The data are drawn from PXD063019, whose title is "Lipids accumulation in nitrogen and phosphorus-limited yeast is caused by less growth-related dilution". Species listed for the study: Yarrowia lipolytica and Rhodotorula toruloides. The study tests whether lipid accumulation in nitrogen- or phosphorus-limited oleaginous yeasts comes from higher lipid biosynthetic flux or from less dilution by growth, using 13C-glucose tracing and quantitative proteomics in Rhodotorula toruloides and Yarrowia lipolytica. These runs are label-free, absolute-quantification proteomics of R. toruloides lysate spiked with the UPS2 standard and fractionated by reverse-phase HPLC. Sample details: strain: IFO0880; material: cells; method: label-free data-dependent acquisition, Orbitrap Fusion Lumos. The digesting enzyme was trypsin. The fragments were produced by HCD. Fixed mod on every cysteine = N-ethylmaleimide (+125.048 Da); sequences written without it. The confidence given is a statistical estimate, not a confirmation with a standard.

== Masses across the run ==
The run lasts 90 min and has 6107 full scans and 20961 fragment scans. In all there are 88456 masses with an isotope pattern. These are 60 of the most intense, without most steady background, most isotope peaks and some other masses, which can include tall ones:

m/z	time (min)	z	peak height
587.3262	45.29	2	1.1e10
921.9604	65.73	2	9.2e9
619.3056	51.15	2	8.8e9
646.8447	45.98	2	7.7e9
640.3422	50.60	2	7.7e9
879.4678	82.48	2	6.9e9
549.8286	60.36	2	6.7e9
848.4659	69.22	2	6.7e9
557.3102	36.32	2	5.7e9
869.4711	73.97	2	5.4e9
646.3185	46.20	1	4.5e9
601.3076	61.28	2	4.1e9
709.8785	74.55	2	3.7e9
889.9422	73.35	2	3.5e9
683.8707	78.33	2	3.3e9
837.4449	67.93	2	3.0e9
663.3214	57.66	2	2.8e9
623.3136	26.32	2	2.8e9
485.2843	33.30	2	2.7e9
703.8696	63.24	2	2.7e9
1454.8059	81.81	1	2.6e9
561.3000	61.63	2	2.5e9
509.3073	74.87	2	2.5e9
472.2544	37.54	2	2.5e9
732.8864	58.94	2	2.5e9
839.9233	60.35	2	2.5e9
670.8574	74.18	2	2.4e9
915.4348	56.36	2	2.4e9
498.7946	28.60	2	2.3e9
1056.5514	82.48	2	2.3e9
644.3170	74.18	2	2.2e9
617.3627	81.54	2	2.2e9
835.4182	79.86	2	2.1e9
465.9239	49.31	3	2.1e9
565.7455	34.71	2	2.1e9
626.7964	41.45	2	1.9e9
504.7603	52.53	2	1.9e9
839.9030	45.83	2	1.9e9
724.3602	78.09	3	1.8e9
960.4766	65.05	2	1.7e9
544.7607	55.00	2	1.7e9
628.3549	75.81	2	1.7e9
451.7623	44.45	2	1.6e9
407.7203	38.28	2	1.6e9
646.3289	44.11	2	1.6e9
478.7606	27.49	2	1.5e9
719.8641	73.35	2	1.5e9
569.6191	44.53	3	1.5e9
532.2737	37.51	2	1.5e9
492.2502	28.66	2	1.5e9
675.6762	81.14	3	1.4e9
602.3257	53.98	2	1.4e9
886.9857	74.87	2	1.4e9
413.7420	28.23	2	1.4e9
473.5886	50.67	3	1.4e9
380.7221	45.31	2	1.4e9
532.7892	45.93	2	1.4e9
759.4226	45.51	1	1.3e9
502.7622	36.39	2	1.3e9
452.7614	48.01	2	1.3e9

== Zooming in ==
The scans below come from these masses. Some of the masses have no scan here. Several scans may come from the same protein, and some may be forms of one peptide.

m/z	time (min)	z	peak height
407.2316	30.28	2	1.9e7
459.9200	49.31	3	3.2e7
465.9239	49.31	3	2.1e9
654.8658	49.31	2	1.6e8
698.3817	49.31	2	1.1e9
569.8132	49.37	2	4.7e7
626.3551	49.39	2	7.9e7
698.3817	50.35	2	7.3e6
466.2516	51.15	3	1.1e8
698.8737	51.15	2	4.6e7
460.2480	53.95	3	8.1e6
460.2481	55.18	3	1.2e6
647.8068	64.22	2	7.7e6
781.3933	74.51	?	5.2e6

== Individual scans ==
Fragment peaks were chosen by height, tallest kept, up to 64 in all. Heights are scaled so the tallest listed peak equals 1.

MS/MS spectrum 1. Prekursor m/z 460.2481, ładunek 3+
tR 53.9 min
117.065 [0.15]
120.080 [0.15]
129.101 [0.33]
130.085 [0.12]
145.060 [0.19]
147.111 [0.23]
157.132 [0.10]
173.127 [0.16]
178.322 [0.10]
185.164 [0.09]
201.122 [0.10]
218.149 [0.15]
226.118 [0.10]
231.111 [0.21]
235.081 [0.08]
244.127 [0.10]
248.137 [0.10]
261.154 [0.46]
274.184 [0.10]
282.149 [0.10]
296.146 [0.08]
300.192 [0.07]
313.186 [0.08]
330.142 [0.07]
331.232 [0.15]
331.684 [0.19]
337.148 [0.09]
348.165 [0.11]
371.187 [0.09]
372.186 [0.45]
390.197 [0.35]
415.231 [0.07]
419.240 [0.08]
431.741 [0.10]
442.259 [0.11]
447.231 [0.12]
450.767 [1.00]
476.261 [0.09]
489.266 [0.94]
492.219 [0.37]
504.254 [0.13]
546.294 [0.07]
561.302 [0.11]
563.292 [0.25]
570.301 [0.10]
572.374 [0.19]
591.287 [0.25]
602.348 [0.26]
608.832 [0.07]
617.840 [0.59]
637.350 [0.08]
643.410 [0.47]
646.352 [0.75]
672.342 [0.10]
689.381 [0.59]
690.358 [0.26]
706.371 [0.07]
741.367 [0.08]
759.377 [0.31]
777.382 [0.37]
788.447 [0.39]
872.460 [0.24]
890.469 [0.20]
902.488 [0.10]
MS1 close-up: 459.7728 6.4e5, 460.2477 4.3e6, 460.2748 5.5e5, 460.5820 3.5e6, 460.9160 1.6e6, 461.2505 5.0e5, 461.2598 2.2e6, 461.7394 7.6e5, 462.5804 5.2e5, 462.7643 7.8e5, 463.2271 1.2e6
Suggested sequence: SGLN(-17.03)HVVSLVENK (0.75)
Assigned peaks:
  147.111 y1
  261.154 y2
  390.197 y3
  489.266 y4
  602.348 y5
  689.381 y6
  788.447 y7
  561.302 y10²⁺
  617.840 y11²⁺
  646.352 y12²⁺
  145.060 b2
  492.219 b5
  591.287 b6
  296.146 b6²⁺
  690.358 b7
  777.382 b8
  890.469 b9
  129.101 y1-H2O
  130.085 y1-NH3
  244.127 y2-NH3
  372.186 y3-H2O
  608.832 y11-H2O²⁺
  637.350 y12-H2O²⁺
  337.148 b4-H2O
  672.342 b7-H2O
  759.377 b8-H2O
  872.460 b9-H2O
  117.065 a2
  563.292 a6
  173.127 internal SL-CO
  201.122 internal SL
  235.081 internal N(-17.03)H
  300.192 internal VSL
  348.165 internal LN(-17.03)H
  447.231 internal LN(-17.03)HV

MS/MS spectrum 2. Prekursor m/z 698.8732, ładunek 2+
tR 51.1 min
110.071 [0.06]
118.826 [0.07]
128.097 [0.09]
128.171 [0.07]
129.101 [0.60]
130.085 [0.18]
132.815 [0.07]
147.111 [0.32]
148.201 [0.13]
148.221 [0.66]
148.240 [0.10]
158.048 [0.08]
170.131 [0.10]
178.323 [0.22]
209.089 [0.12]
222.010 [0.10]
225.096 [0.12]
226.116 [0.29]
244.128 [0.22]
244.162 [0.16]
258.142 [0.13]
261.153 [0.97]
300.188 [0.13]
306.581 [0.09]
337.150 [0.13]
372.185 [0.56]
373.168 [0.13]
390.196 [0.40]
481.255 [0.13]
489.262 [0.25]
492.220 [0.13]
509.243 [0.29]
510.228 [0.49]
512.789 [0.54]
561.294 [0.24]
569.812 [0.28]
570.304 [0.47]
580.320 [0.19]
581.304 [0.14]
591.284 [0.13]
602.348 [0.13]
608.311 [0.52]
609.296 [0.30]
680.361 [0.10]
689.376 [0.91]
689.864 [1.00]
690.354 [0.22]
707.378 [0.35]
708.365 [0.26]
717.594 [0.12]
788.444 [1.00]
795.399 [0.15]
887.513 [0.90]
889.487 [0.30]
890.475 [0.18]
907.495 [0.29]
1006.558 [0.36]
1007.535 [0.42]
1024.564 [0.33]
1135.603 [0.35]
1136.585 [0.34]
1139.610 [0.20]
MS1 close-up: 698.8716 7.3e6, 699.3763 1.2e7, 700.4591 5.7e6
Suggested sequence: SGLN(+0.98)HVVSLVENK (0.99)
Assigned peaks:
  147.111 y1
  261.153 y2
  390.196 y3
  489.262 y4
  602.348 y5
  689.376 y6
  788.444 y7
  887.513 y8
  1024.564 y9
  512.789 y9²⁺
  1139.610 y10
  570.304 y10²⁺
  258.142 b3
  373.168 b4
  510.228 b5
  609.296 b6
  708.365 b7
  795.399 b8
  1007.535 b10
  1136.585 b11
  129.101 y1-H2O
  130.085 y1-NH3
  244.128 y2-NH3
  372.185 y3-H2O
  1006.558 y9-H2O
  561.294 y10-H2O²⁺
  492.220 b5-H2O
  591.284 b6-H2O
  890.475 b9-H2O
  689.864 p-H2O²⁺
  690.354 p-NH3²⁺
  300.188 internal VSL
  110.071 H immonium

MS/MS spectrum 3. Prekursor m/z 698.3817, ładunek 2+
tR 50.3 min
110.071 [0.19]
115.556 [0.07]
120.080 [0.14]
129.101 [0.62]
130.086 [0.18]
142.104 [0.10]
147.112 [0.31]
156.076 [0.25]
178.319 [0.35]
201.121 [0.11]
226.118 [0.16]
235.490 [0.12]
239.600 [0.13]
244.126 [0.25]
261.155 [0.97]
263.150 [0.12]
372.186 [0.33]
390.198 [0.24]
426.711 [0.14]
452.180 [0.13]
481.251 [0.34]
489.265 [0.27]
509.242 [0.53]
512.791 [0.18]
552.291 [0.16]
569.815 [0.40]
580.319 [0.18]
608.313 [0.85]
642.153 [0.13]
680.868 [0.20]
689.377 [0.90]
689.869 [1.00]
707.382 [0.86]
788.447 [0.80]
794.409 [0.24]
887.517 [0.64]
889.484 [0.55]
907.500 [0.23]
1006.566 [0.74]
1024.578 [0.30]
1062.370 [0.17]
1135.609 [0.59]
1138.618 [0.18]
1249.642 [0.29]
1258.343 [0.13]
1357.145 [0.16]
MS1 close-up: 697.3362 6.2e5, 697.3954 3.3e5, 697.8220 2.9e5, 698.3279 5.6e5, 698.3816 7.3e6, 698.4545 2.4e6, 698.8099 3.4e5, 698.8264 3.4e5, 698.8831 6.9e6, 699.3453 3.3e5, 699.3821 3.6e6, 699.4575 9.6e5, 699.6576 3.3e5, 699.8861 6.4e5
Compared with scan 2, the neutral mass is about 0.98 Da lighter. Recurring here: that scan's y2, y3, y4, y6, y7, y8, y9 and y9²⁺. Moved by the same mass: scan 2's b4 to 372.186, b5 to 509.242, b6 to 608.313, b7 to 707.382, b8 to 794.409.
Suggested sequence: SGLNHVVSLVENK (0.99)
Assigned peaks:
  147.112 y1
  261.155 y2
  390.198 y3
  489.265 y4
  689.377 y6
  788.447 y7
  887.517 y8
  1024.578 y9
  512.791 y9²⁺
  1138.618 y10
  569.815 y10²⁺
  372.186 b4
  509.242 b5
  608.313 b6
  707.382 b7
  794.409 b8
  907.500 b9
  1006.566 b10
  1135.609 b11
  1249.642 b12
  129.101 y1-H2O
  130.086 y1-NH3
  244.126 y2-NH3
  889.484 b9-H2O
  481.251 a5
  580.319 a6
  689.869 p-NH3²⁺
  201.121 internal SL
  110.071 H immonium

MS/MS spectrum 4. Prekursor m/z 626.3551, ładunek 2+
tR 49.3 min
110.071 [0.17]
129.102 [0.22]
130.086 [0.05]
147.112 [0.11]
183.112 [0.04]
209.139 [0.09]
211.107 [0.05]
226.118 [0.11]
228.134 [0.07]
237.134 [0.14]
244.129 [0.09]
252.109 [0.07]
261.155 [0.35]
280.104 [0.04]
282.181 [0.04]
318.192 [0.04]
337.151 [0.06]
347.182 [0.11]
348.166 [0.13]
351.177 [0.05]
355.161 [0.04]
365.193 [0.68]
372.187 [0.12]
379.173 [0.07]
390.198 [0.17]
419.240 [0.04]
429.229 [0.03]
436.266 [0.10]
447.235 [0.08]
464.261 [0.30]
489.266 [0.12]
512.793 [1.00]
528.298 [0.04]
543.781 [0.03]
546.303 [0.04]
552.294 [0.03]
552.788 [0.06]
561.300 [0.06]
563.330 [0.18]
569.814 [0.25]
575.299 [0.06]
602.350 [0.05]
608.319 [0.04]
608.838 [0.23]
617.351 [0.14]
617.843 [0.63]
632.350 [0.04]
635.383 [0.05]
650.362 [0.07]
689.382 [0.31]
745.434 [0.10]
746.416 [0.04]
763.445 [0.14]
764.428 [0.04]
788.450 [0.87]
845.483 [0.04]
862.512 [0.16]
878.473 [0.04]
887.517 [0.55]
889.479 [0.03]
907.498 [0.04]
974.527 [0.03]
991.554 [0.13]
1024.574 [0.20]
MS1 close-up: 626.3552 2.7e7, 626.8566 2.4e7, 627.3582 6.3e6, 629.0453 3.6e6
Against scan 3, the neutral mass is about 144.05 Da lighter. Shared peaks include scan 3's y3, y4, y6, y7, y8, y9, y9²⁺ and y10²⁺. Shifted by that mass: that scan's b4 to 228.134 (b2 here), b5 to 365.193 (b3 here), b6 to 464.261 (b4 here), b7 to 563.330 (b5 here), b8 to 650.362 (b6 here).
Suggested sequence: LNHVVSLVENK (0.99)
Assigned peaks:
  147.112 y1
  261.155 y2
  390.198 y3
  489.266 y4
  602.350 y5
  689.382 y6
  788.450 y7
  887.517 y8
  1024.574 y9
  512.793 y9²⁺
  569.814 y10²⁺
  228.134 b2
  365.193 b3
  464.261 b4
  563.330 b5
  650.362 b6
  763.445 b7
  862.512 b8
  991.554 b9
  129.102 y1-H2O
  130.086 y1-NH3
  244.129 y2-NH3
  372.187 y3-H2O
  561.300 y10-NH3²⁺
  211.107 b2-NH3
  347.182 b3-H2O
  348.166 b3-NH3
  447.235 b4-NH3
  546.303 b5-NH3
  632.350 b6-H2O
  745.434 b7-H2O
  746.416 b7-NH3
  845.483 b8-NH3
  974.527 b9-NH3
  436.266 a4
  617.351 p-H2O²⁺
  617.843 p-NH3²⁺
  209.139 internal HV-CO
  237.134 internal HV
  252.109 internal NH
  351.177 internal NHV
  110.071 H immonium

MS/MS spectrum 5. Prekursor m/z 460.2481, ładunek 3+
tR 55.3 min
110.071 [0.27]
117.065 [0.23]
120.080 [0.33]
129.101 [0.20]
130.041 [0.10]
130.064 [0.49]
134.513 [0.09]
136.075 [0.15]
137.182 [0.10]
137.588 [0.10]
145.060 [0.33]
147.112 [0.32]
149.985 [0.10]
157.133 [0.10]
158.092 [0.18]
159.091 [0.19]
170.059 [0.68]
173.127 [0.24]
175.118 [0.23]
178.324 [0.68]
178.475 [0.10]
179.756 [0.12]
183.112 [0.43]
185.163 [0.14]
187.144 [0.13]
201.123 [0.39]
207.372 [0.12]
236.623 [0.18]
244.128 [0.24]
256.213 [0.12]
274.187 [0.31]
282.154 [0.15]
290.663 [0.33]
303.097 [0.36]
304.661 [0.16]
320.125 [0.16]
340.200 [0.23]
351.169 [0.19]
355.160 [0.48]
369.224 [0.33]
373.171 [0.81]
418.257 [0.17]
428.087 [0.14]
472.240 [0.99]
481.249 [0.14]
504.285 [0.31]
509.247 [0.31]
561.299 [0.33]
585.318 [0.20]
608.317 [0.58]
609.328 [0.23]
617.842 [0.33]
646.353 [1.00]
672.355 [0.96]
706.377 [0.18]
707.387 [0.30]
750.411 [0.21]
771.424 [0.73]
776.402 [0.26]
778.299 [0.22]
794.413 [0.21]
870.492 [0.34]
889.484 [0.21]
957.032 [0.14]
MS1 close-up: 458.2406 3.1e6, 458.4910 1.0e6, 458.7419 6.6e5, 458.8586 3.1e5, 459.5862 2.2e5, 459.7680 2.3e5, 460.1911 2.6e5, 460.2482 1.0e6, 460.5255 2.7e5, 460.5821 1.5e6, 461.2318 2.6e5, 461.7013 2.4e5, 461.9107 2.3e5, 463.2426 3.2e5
Relative to scan 3, this peptide measures about 17.03 Da lighter. Recurring here: that scan's b5, b6, b7, b8 and y1. Shifted by that mass: scan 3's y2 to 244.128, y3 to 373.171, y4 to 472.240, y6 to 672.355, y7 to 771.424.
Suggested sequence: SGLNHVVSLVEN(-17.03)K (0.75)
Assigned peaks:
  147.112 y1
  244.128 y2
  373.171 y3
  472.240 y4
  236.623 y4²⁺
  585.318 y5
  672.355 y6
  771.424 y7
  870.492 y8
  504.285 y9²⁺
  561.299 y10²⁺
  617.842 y11²⁺
  646.353 y12²⁺
  145.060 b2
  509.247 b5
  608.317 b6
  304.661 b6²⁺
  707.387 b7
  794.413 b8
  129.101 y1-H2O
  609.328 y11-NH3²⁺
  355.160 b4-NH3
  776.402 b8-H2O
  889.484 b9-H2O
  117.065 a2
  481.249 a5
  173.127 internal SL-CO
  183.112 internal SL-H2O
  201.123 internal SL
  110.071 H immonium

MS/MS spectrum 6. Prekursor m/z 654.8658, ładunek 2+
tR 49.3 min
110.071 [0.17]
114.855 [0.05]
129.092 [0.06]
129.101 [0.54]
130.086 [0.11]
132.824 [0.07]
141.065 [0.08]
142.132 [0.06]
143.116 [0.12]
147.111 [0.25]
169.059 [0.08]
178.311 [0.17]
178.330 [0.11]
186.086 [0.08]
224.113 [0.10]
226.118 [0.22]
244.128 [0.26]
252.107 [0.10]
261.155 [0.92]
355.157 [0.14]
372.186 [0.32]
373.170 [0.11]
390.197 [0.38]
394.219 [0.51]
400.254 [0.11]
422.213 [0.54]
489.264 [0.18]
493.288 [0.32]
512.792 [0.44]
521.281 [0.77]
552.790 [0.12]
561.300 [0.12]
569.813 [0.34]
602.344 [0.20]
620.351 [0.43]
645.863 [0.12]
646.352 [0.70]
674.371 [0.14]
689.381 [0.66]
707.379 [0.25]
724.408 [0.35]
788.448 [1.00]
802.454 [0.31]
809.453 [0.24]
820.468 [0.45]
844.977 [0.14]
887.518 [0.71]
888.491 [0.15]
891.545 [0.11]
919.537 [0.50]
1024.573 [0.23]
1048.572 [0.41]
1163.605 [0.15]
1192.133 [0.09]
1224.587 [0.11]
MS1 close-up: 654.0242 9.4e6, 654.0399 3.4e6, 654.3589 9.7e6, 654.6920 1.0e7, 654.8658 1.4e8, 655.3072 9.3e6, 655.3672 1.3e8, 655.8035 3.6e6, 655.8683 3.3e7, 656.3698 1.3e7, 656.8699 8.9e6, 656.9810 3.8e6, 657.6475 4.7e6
Relative to scan 4, the neutral mass is about 57.02 Da heavier. Recurring here: that scan's y4, y5, y6, y7, y8, y9, y9²⁺ and y10²⁺. Shifted by that mass: scan 4's b3 to 422.213 (b4 here), b4 to 521.281 (b5 here), b5 to 620.351 (b6 here), b6 to 707.379 (b7 here), b7 to 820.468 (b8 here).
Suggested sequence: GLNHVVSLVENK (0.99)
Assigned peaks:
  147.111 y1
  261.155 y2
  390.197 y3
  489.264 y4
  602.344 y5
  689.381 y6
  788.448 y7
  887.518 y8
  1024.573 y9
  512.792 y9²⁺
  569.813 y10²⁺
  422.213 b4
  521.281 b5
  620.351 b6
  707.379 b7
  820.468 b8
  919.537 b9
  1048.572 b10
  129.101 y1-H2O
  130.086 y1-NH3
  244.128 y2-NH3
  372.186 y3-H2O
  373.170 y3-NH3
  561.300 y10-NH3²⁺
  802.454 b8-H2O
  143.116 a2
  394.219 a4
  493.288 a5
  645.863 p-H2O²⁺
  646.352 p-NH3²⁺
  224.113 internal NH-CO
  252.107 internal NH
  110.071 H immonium

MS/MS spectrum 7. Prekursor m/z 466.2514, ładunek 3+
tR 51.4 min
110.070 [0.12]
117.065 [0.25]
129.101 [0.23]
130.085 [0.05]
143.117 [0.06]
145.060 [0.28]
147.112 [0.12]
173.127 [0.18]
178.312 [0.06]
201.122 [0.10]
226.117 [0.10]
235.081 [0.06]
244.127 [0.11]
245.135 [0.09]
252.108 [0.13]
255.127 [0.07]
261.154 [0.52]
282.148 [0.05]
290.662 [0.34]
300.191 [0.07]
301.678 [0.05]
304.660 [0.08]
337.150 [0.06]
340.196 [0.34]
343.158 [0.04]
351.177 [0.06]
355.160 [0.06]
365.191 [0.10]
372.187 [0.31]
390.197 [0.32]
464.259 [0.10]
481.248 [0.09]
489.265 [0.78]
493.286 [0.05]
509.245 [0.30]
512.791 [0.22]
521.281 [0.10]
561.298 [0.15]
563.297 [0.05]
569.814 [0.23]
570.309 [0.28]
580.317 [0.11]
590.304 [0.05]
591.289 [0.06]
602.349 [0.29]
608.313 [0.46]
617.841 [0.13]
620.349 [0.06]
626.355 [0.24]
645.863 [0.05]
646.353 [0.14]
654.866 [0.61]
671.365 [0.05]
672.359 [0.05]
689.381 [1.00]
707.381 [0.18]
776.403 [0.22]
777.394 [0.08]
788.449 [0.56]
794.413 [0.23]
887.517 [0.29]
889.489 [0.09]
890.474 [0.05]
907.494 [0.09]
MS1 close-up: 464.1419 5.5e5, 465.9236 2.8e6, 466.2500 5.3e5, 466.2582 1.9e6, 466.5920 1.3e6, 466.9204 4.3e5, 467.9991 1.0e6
Suggested sequence: SGLNHVVSLVENK at M+1 (0.90)
Assigned peaks:
  147.112 y1
  261.154 y2
  390.197 y3
  489.265 y4
  245.135 y4²⁺
  602.349 y5
  301.678 y5²⁺
  689.381 y6
  788.449 y7
  887.517 y8
  512.791 y9²⁺
  569.814 y10²⁺
  626.355 y11²⁺
  654.866 y12²⁺
  145.060 b2
  372.187 b4
  509.245 b5
  255.127 b5²⁺
  608.313 b6
  304.660 b6²⁺
  707.381 b7
  794.413 b8
  907.494 b9
  129.101 y1-H2O
  130.085 y1-NH3
  244.127 y2-NH3
  671.365 y6-H2O
  672.359 y6-NH3
  561.298 y10-NH3²⁺
  617.841 y11-NH3²⁺
  645.863 y12-H2O²⁺
  646.353 y12-NH3²⁺
  355.160 b4-NH3
  590.304 b6-H2O
  591.289 b6-NH3
  776.403 b8-H2O
  777.394 b8-NH3
  889.489 b9-H2O
  890.474 b9-NH3
  117.065 a2
  481.248 a5
  580.317 a6
  173.127 internal SL-CO
  201.122 internal SL
  252.108 internal NH
  300.191 internal VSL
  343.158 internal VEN
  351.177 internal NHV
  365.191 internal LNH
  464.259 internal LNHV
  110.070 H immonium

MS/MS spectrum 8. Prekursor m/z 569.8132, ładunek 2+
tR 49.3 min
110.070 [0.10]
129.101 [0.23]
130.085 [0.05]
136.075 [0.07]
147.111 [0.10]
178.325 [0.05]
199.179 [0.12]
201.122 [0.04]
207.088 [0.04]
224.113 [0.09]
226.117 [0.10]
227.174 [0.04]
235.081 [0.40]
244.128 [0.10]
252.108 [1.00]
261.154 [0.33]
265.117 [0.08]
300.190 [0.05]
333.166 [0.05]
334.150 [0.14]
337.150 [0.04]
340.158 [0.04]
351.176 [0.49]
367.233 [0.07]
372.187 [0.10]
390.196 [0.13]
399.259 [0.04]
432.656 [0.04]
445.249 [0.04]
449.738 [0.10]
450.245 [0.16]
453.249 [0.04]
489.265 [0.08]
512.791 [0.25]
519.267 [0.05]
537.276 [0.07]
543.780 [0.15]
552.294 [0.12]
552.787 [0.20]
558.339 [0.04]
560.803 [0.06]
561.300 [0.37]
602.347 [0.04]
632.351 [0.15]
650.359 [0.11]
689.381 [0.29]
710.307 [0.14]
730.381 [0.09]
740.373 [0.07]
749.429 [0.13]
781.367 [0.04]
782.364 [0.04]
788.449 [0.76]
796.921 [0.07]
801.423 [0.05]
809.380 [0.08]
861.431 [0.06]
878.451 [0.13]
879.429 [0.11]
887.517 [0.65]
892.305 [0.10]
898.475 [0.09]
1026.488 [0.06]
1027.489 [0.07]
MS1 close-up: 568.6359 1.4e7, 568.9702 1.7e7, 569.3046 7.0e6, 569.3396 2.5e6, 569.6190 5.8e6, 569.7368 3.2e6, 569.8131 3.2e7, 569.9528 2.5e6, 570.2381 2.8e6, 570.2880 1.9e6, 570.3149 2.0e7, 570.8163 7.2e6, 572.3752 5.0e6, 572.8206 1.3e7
Relative to scan 4, this peptide measures about 113.08 Da lighter. The two peak together, so the shorter may have broken off the longer in the ion source. Recurring here: that scan's y2, y3, y4, y5, y6, y7, y8 and y9²⁺. Shifted by that mass: scan 4's b3 to 252.108 (b2 here), b4 to 351.176 (b3 here), b5 to 450.245 (b4 here), b6 to 537.276 (b5 here), b7 to 650.359 (b6 here).
Suggested sequence: NHVVSLVENK (0.99)
Assigned peaks:
  147.111 y1
  261.154 y2
  390.196 y3
  489.265 y4
  602.347 y5
  689.381 y6
  788.449 y7
  887.517 y8
  512.791 y9²⁺
  252.108 b2
  351.176 b3
  450.245 b4
  537.276 b5
  650.359 b6
  749.429 b7
  129.101 y1-H2O
  130.085 y1-NH3
  244.128 y2-NH3
  372.187 y3-H2O
  235.081 b2-NH3
  333.166 b3-H2O
  334.150 b3-NH3
  519.267 b5-H2O
  632.351 b6-H2O
  224.113 a2
  560.803 p-H2O²⁺
  561.300 p-NH3²⁺
  201.122 internal SL
  300.190 internal VSL
  399.259 internal VVSL
  110.070 H immonium

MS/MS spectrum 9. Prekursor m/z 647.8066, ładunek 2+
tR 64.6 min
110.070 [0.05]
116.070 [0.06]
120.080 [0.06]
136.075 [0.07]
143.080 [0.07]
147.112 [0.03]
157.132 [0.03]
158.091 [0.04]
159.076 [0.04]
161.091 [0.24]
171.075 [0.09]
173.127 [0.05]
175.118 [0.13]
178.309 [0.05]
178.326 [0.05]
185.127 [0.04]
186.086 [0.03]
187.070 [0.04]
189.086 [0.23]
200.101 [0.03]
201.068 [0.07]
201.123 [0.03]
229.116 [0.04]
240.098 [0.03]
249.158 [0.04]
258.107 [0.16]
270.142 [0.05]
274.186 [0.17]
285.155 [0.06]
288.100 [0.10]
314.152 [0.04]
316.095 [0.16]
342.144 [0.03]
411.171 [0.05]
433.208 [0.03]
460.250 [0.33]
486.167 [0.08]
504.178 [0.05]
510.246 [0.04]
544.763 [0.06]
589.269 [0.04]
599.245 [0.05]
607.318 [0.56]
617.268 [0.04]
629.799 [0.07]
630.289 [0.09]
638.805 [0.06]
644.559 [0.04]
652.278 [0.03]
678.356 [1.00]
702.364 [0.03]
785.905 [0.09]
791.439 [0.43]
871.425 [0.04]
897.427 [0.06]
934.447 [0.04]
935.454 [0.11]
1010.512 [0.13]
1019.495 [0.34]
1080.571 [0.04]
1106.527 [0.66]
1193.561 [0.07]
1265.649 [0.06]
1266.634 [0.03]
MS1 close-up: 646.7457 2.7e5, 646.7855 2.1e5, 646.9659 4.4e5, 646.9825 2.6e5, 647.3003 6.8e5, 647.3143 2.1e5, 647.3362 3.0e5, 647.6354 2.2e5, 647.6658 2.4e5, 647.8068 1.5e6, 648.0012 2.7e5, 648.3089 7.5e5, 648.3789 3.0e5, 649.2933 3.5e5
Suggested sequence: TSSCLAFGEVR (0.99)
Assigned peaks:
  175.118 y1
  274.186 y2
  460.250 y4
  607.318 y5
  678.356 y6
  791.439 y7
  1019.495 y8
  510.246 y8²⁺
  1106.527 y9
  1193.561 y10
  189.086 b2
  504.178 b4
  158.091 y1-NH3
  544.763 y9-H2O²⁺
  171.075 b2-H2O
  258.107 b3-H2O
  486.167 b4-H2O
  599.245 b5-H2O
  161.091 a2
  638.805 p-H2O²⁺
  157.132 internal LA-CO
  159.076 internal GE-CO
  185.127 internal LA
  187.070 internal GE
  201.123 internal EV-CO
  229.116 internal EV
  288.100 internal SC-CO
  314.152 internal CL-CO
  316.095 internal SC
  342.144 internal CL
  433.208 internal FGEV
  120.080 F immonium

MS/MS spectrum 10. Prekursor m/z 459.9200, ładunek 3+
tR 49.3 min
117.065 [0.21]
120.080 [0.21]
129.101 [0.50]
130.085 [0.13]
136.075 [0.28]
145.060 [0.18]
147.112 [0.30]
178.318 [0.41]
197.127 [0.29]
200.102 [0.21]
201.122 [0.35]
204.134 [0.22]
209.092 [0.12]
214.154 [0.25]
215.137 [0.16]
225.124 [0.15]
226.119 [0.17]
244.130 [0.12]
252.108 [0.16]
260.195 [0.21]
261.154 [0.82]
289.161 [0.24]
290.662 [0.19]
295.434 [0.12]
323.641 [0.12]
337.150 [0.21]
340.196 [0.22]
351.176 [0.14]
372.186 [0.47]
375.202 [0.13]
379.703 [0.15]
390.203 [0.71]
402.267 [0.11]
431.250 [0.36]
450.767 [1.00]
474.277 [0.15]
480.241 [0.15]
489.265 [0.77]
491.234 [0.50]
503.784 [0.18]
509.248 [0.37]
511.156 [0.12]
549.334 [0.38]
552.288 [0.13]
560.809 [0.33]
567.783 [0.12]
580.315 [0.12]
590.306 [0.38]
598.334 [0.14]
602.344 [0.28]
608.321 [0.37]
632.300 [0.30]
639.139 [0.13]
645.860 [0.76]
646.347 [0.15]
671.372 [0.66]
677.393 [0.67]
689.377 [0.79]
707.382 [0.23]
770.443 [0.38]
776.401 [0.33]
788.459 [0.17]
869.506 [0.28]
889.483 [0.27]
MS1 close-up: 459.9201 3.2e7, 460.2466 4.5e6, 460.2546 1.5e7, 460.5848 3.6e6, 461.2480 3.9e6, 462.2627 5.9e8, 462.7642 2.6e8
Relative to scan 3, this peptide measures about 18.01 Da lighter. Shared peaks include scan 3's b4, b5, b6, b7, y1, y2, y3 and y4. Shifted by that mass: that scan's b8 to 776.401, b9 to 889.483, y6 to 671.372, y7 to 770.443, y8 to 869.506.
Suggested sequence: SGLNHVVS(-18.01)LVENK (0.90)
Assigned peaks:
  147.112 y1
  261.154 y2
  390.203 y3
  489.265 y4
  602.344 y5
  671.372 y6
  770.443 y7
  869.506 y8
  503.784 y9²⁺
  560.809 y10²⁺
  645.860 y12²⁺
  145.060 b2
  372.186 b4
  509.248 b5
  608.321 b6
  707.382 b7
  776.401 b8
  889.483 b9
  129.101 y1-H2O
  130.085 y1-NH3
  244.130 y2-NH3
  552.288 y10-NH3²⁺
  491.234 b5-H2O
  590.306 b6-H2O
  689.377 b7-H2O
  379.703 b8-H2O²⁺
  117.065 a2
  580.315 a6
  252.108 internal NH
  351.176 internal NHV

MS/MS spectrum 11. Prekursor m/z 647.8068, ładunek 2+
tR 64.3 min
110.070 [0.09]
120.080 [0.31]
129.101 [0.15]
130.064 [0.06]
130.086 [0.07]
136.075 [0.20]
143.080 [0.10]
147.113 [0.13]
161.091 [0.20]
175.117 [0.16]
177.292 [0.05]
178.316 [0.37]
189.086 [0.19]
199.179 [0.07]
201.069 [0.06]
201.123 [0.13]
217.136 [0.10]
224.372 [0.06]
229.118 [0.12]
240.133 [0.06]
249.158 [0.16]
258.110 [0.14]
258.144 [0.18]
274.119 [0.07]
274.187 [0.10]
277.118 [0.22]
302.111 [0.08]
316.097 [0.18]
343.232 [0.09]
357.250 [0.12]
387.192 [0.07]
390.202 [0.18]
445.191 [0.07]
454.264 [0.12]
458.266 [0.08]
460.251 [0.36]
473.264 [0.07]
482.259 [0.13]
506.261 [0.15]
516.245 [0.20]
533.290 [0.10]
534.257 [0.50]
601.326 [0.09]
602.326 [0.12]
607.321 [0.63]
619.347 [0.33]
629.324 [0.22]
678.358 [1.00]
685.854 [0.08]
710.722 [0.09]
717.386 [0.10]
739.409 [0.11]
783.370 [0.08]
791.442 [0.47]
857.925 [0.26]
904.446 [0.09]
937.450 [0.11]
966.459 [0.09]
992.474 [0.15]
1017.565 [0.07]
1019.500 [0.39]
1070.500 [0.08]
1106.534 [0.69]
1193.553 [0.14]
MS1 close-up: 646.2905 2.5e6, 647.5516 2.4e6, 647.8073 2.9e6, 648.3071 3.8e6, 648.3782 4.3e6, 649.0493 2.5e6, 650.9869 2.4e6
Same precursor as scan 9 and at about the same time. Recurring here: scan 9's y2, y4, y5, y6, y7, y8, y9 and y10.
Suggested sequence: TSSCLAFGEVR (0.99)
Assigned peaks:
  175.117 y1
  274.187 y2
  460.251 y4
  607.321 y5
  678.358 y6
  791.442 y7
  1019.500 y8
  1106.534 y9
  1193.553 y10
  189.086 b2
  258.110 b3-H2O
  161.091 a2
  201.123 internal EV-CO
  229.118 internal EV
  316.097 internal SC
  120.080 F immonium

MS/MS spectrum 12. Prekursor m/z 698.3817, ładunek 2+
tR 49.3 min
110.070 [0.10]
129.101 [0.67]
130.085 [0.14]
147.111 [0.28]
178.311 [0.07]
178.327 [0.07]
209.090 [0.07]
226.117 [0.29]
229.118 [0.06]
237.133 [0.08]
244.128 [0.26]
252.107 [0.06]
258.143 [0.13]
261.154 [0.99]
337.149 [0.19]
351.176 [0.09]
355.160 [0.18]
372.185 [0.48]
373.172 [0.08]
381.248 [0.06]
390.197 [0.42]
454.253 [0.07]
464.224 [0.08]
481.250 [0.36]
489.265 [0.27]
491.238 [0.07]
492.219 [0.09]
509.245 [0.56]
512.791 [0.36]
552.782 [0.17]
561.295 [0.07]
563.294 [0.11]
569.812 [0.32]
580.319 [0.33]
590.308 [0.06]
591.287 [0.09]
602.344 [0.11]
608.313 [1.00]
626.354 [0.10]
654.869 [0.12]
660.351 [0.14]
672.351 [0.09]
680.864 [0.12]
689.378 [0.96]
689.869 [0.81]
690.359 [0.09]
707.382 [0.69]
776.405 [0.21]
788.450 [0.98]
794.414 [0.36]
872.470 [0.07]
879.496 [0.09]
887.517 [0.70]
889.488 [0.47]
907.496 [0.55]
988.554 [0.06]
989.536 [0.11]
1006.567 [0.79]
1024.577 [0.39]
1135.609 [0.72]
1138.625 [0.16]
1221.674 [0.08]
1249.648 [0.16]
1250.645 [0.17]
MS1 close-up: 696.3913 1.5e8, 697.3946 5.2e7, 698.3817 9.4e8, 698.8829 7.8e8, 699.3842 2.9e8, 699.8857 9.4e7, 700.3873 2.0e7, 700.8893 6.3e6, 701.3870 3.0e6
The same precursor as scan 3. Recurring here: scan 3's y4, y6, y7, y8, y9, y9²⁺, y10 and y10²⁺.
Suggested sequence: SGLNHVVSLVENK (0.99)
Assigned peaks:
  147.111 y1
  261.154 y2
  390.197 y3
  489.265 y4
  602.344 y5
  689.378 y6
  788.450 y7
  887.517 y8
  1024.577 y9
  512.791 y9²⁺
  1138.625 y10
  569.812 y10²⁺
  626.354 y11²⁺
  654.869 y12²⁺
  258.143 b3
  372.185 b4
  509.245 b5
  608.313 b6
  707.382 b7
  794.414 b8
  907.496 b9
  454.253 b9²⁺
  1006.567 b10
  1135.609 b11
  1249.648 b12
  129.101 y1-H2O
  130.085 y1-NH3
  244.128 y2-NH3
  373.172 y3-NH3
  672.351 y6-NH3
  561.295 y10-NH3²⁺
  355.160 b4-NH3
  491.238 b5-H2O
  492.219 b5-NH3
  590.308 b6-H2O
  591.287 b6-NH3
  690.359 b7-NH3
  776.405 b8-H2O
  889.488 b9-H2O
  988.554 b10-H2O
  989.536 b10-NH3
  481.250 a5
  580.319 a6
  879.496 a9
  689.869 p-NH3²⁺
  229.118 internal VE
  237.133 internal HV
  252.107 internal NH
  351.176 internal NHV
  110.070 H immonium
  1250.645 b12 M+1

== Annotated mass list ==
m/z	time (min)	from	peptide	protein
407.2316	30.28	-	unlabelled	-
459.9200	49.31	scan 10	SGLNHVVS(-18.01)LVENK	60S ribosomal protein L8 (A0A061B9L5)
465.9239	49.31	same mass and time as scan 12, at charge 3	SGLNHVVSLVENK	60S ribosomal protein L8 (A0A061B9L5)
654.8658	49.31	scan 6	GLNHVVSLVENK	60S ribosomal protein L8 (A0A061B9L5)
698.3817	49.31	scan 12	SGLNHVVSLVENK	60S ribosomal protein L8 (A0A061B9L5)
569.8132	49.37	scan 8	NHVVSLVENK	60S ribosomal protein L8 (A0A061B9L5)
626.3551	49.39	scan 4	LNHVVSLVENK	60S ribosomal protein L8 (A0A061B9L5)
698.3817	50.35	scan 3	SGLNHVVSLVENK	60S ribosomal protein L8 (A0A061B9L5)
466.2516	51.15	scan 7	SGLNHVVSLVENK at M+1	60S ribosomal protein L8 (A0A061B9L5)
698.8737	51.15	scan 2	SGLN(+0.98)HVVSLVENK	60S ribosomal protein L8 (A0A061B9L5)
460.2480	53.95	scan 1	SGLN(-17.03)HVVSLVENK (uncertain)	60S ribosomal protein L8 (A0A061B9L5), if the peptide is right
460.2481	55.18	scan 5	SGLNHVVSLVEN(-17.03)K (uncertain)	60S ribosomal protein L8 (A0A061B9L5), if the peptide is right
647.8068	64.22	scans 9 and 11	TSSCLAFGEVR	60S ribosomal protein L8 (A0A061B9L5)
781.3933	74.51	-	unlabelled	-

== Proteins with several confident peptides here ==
- Scans 2, 3, 4, 6, 7, 8, 9, 10, 11 and 12: 5 peptides of 60S ribosomal protein L8 (RHTO0S_09e06436g, A0A061B9L5). These scans cover residues 132-144 and 192-202 of its 262 residues. Scans 1 and 5 may belong here too.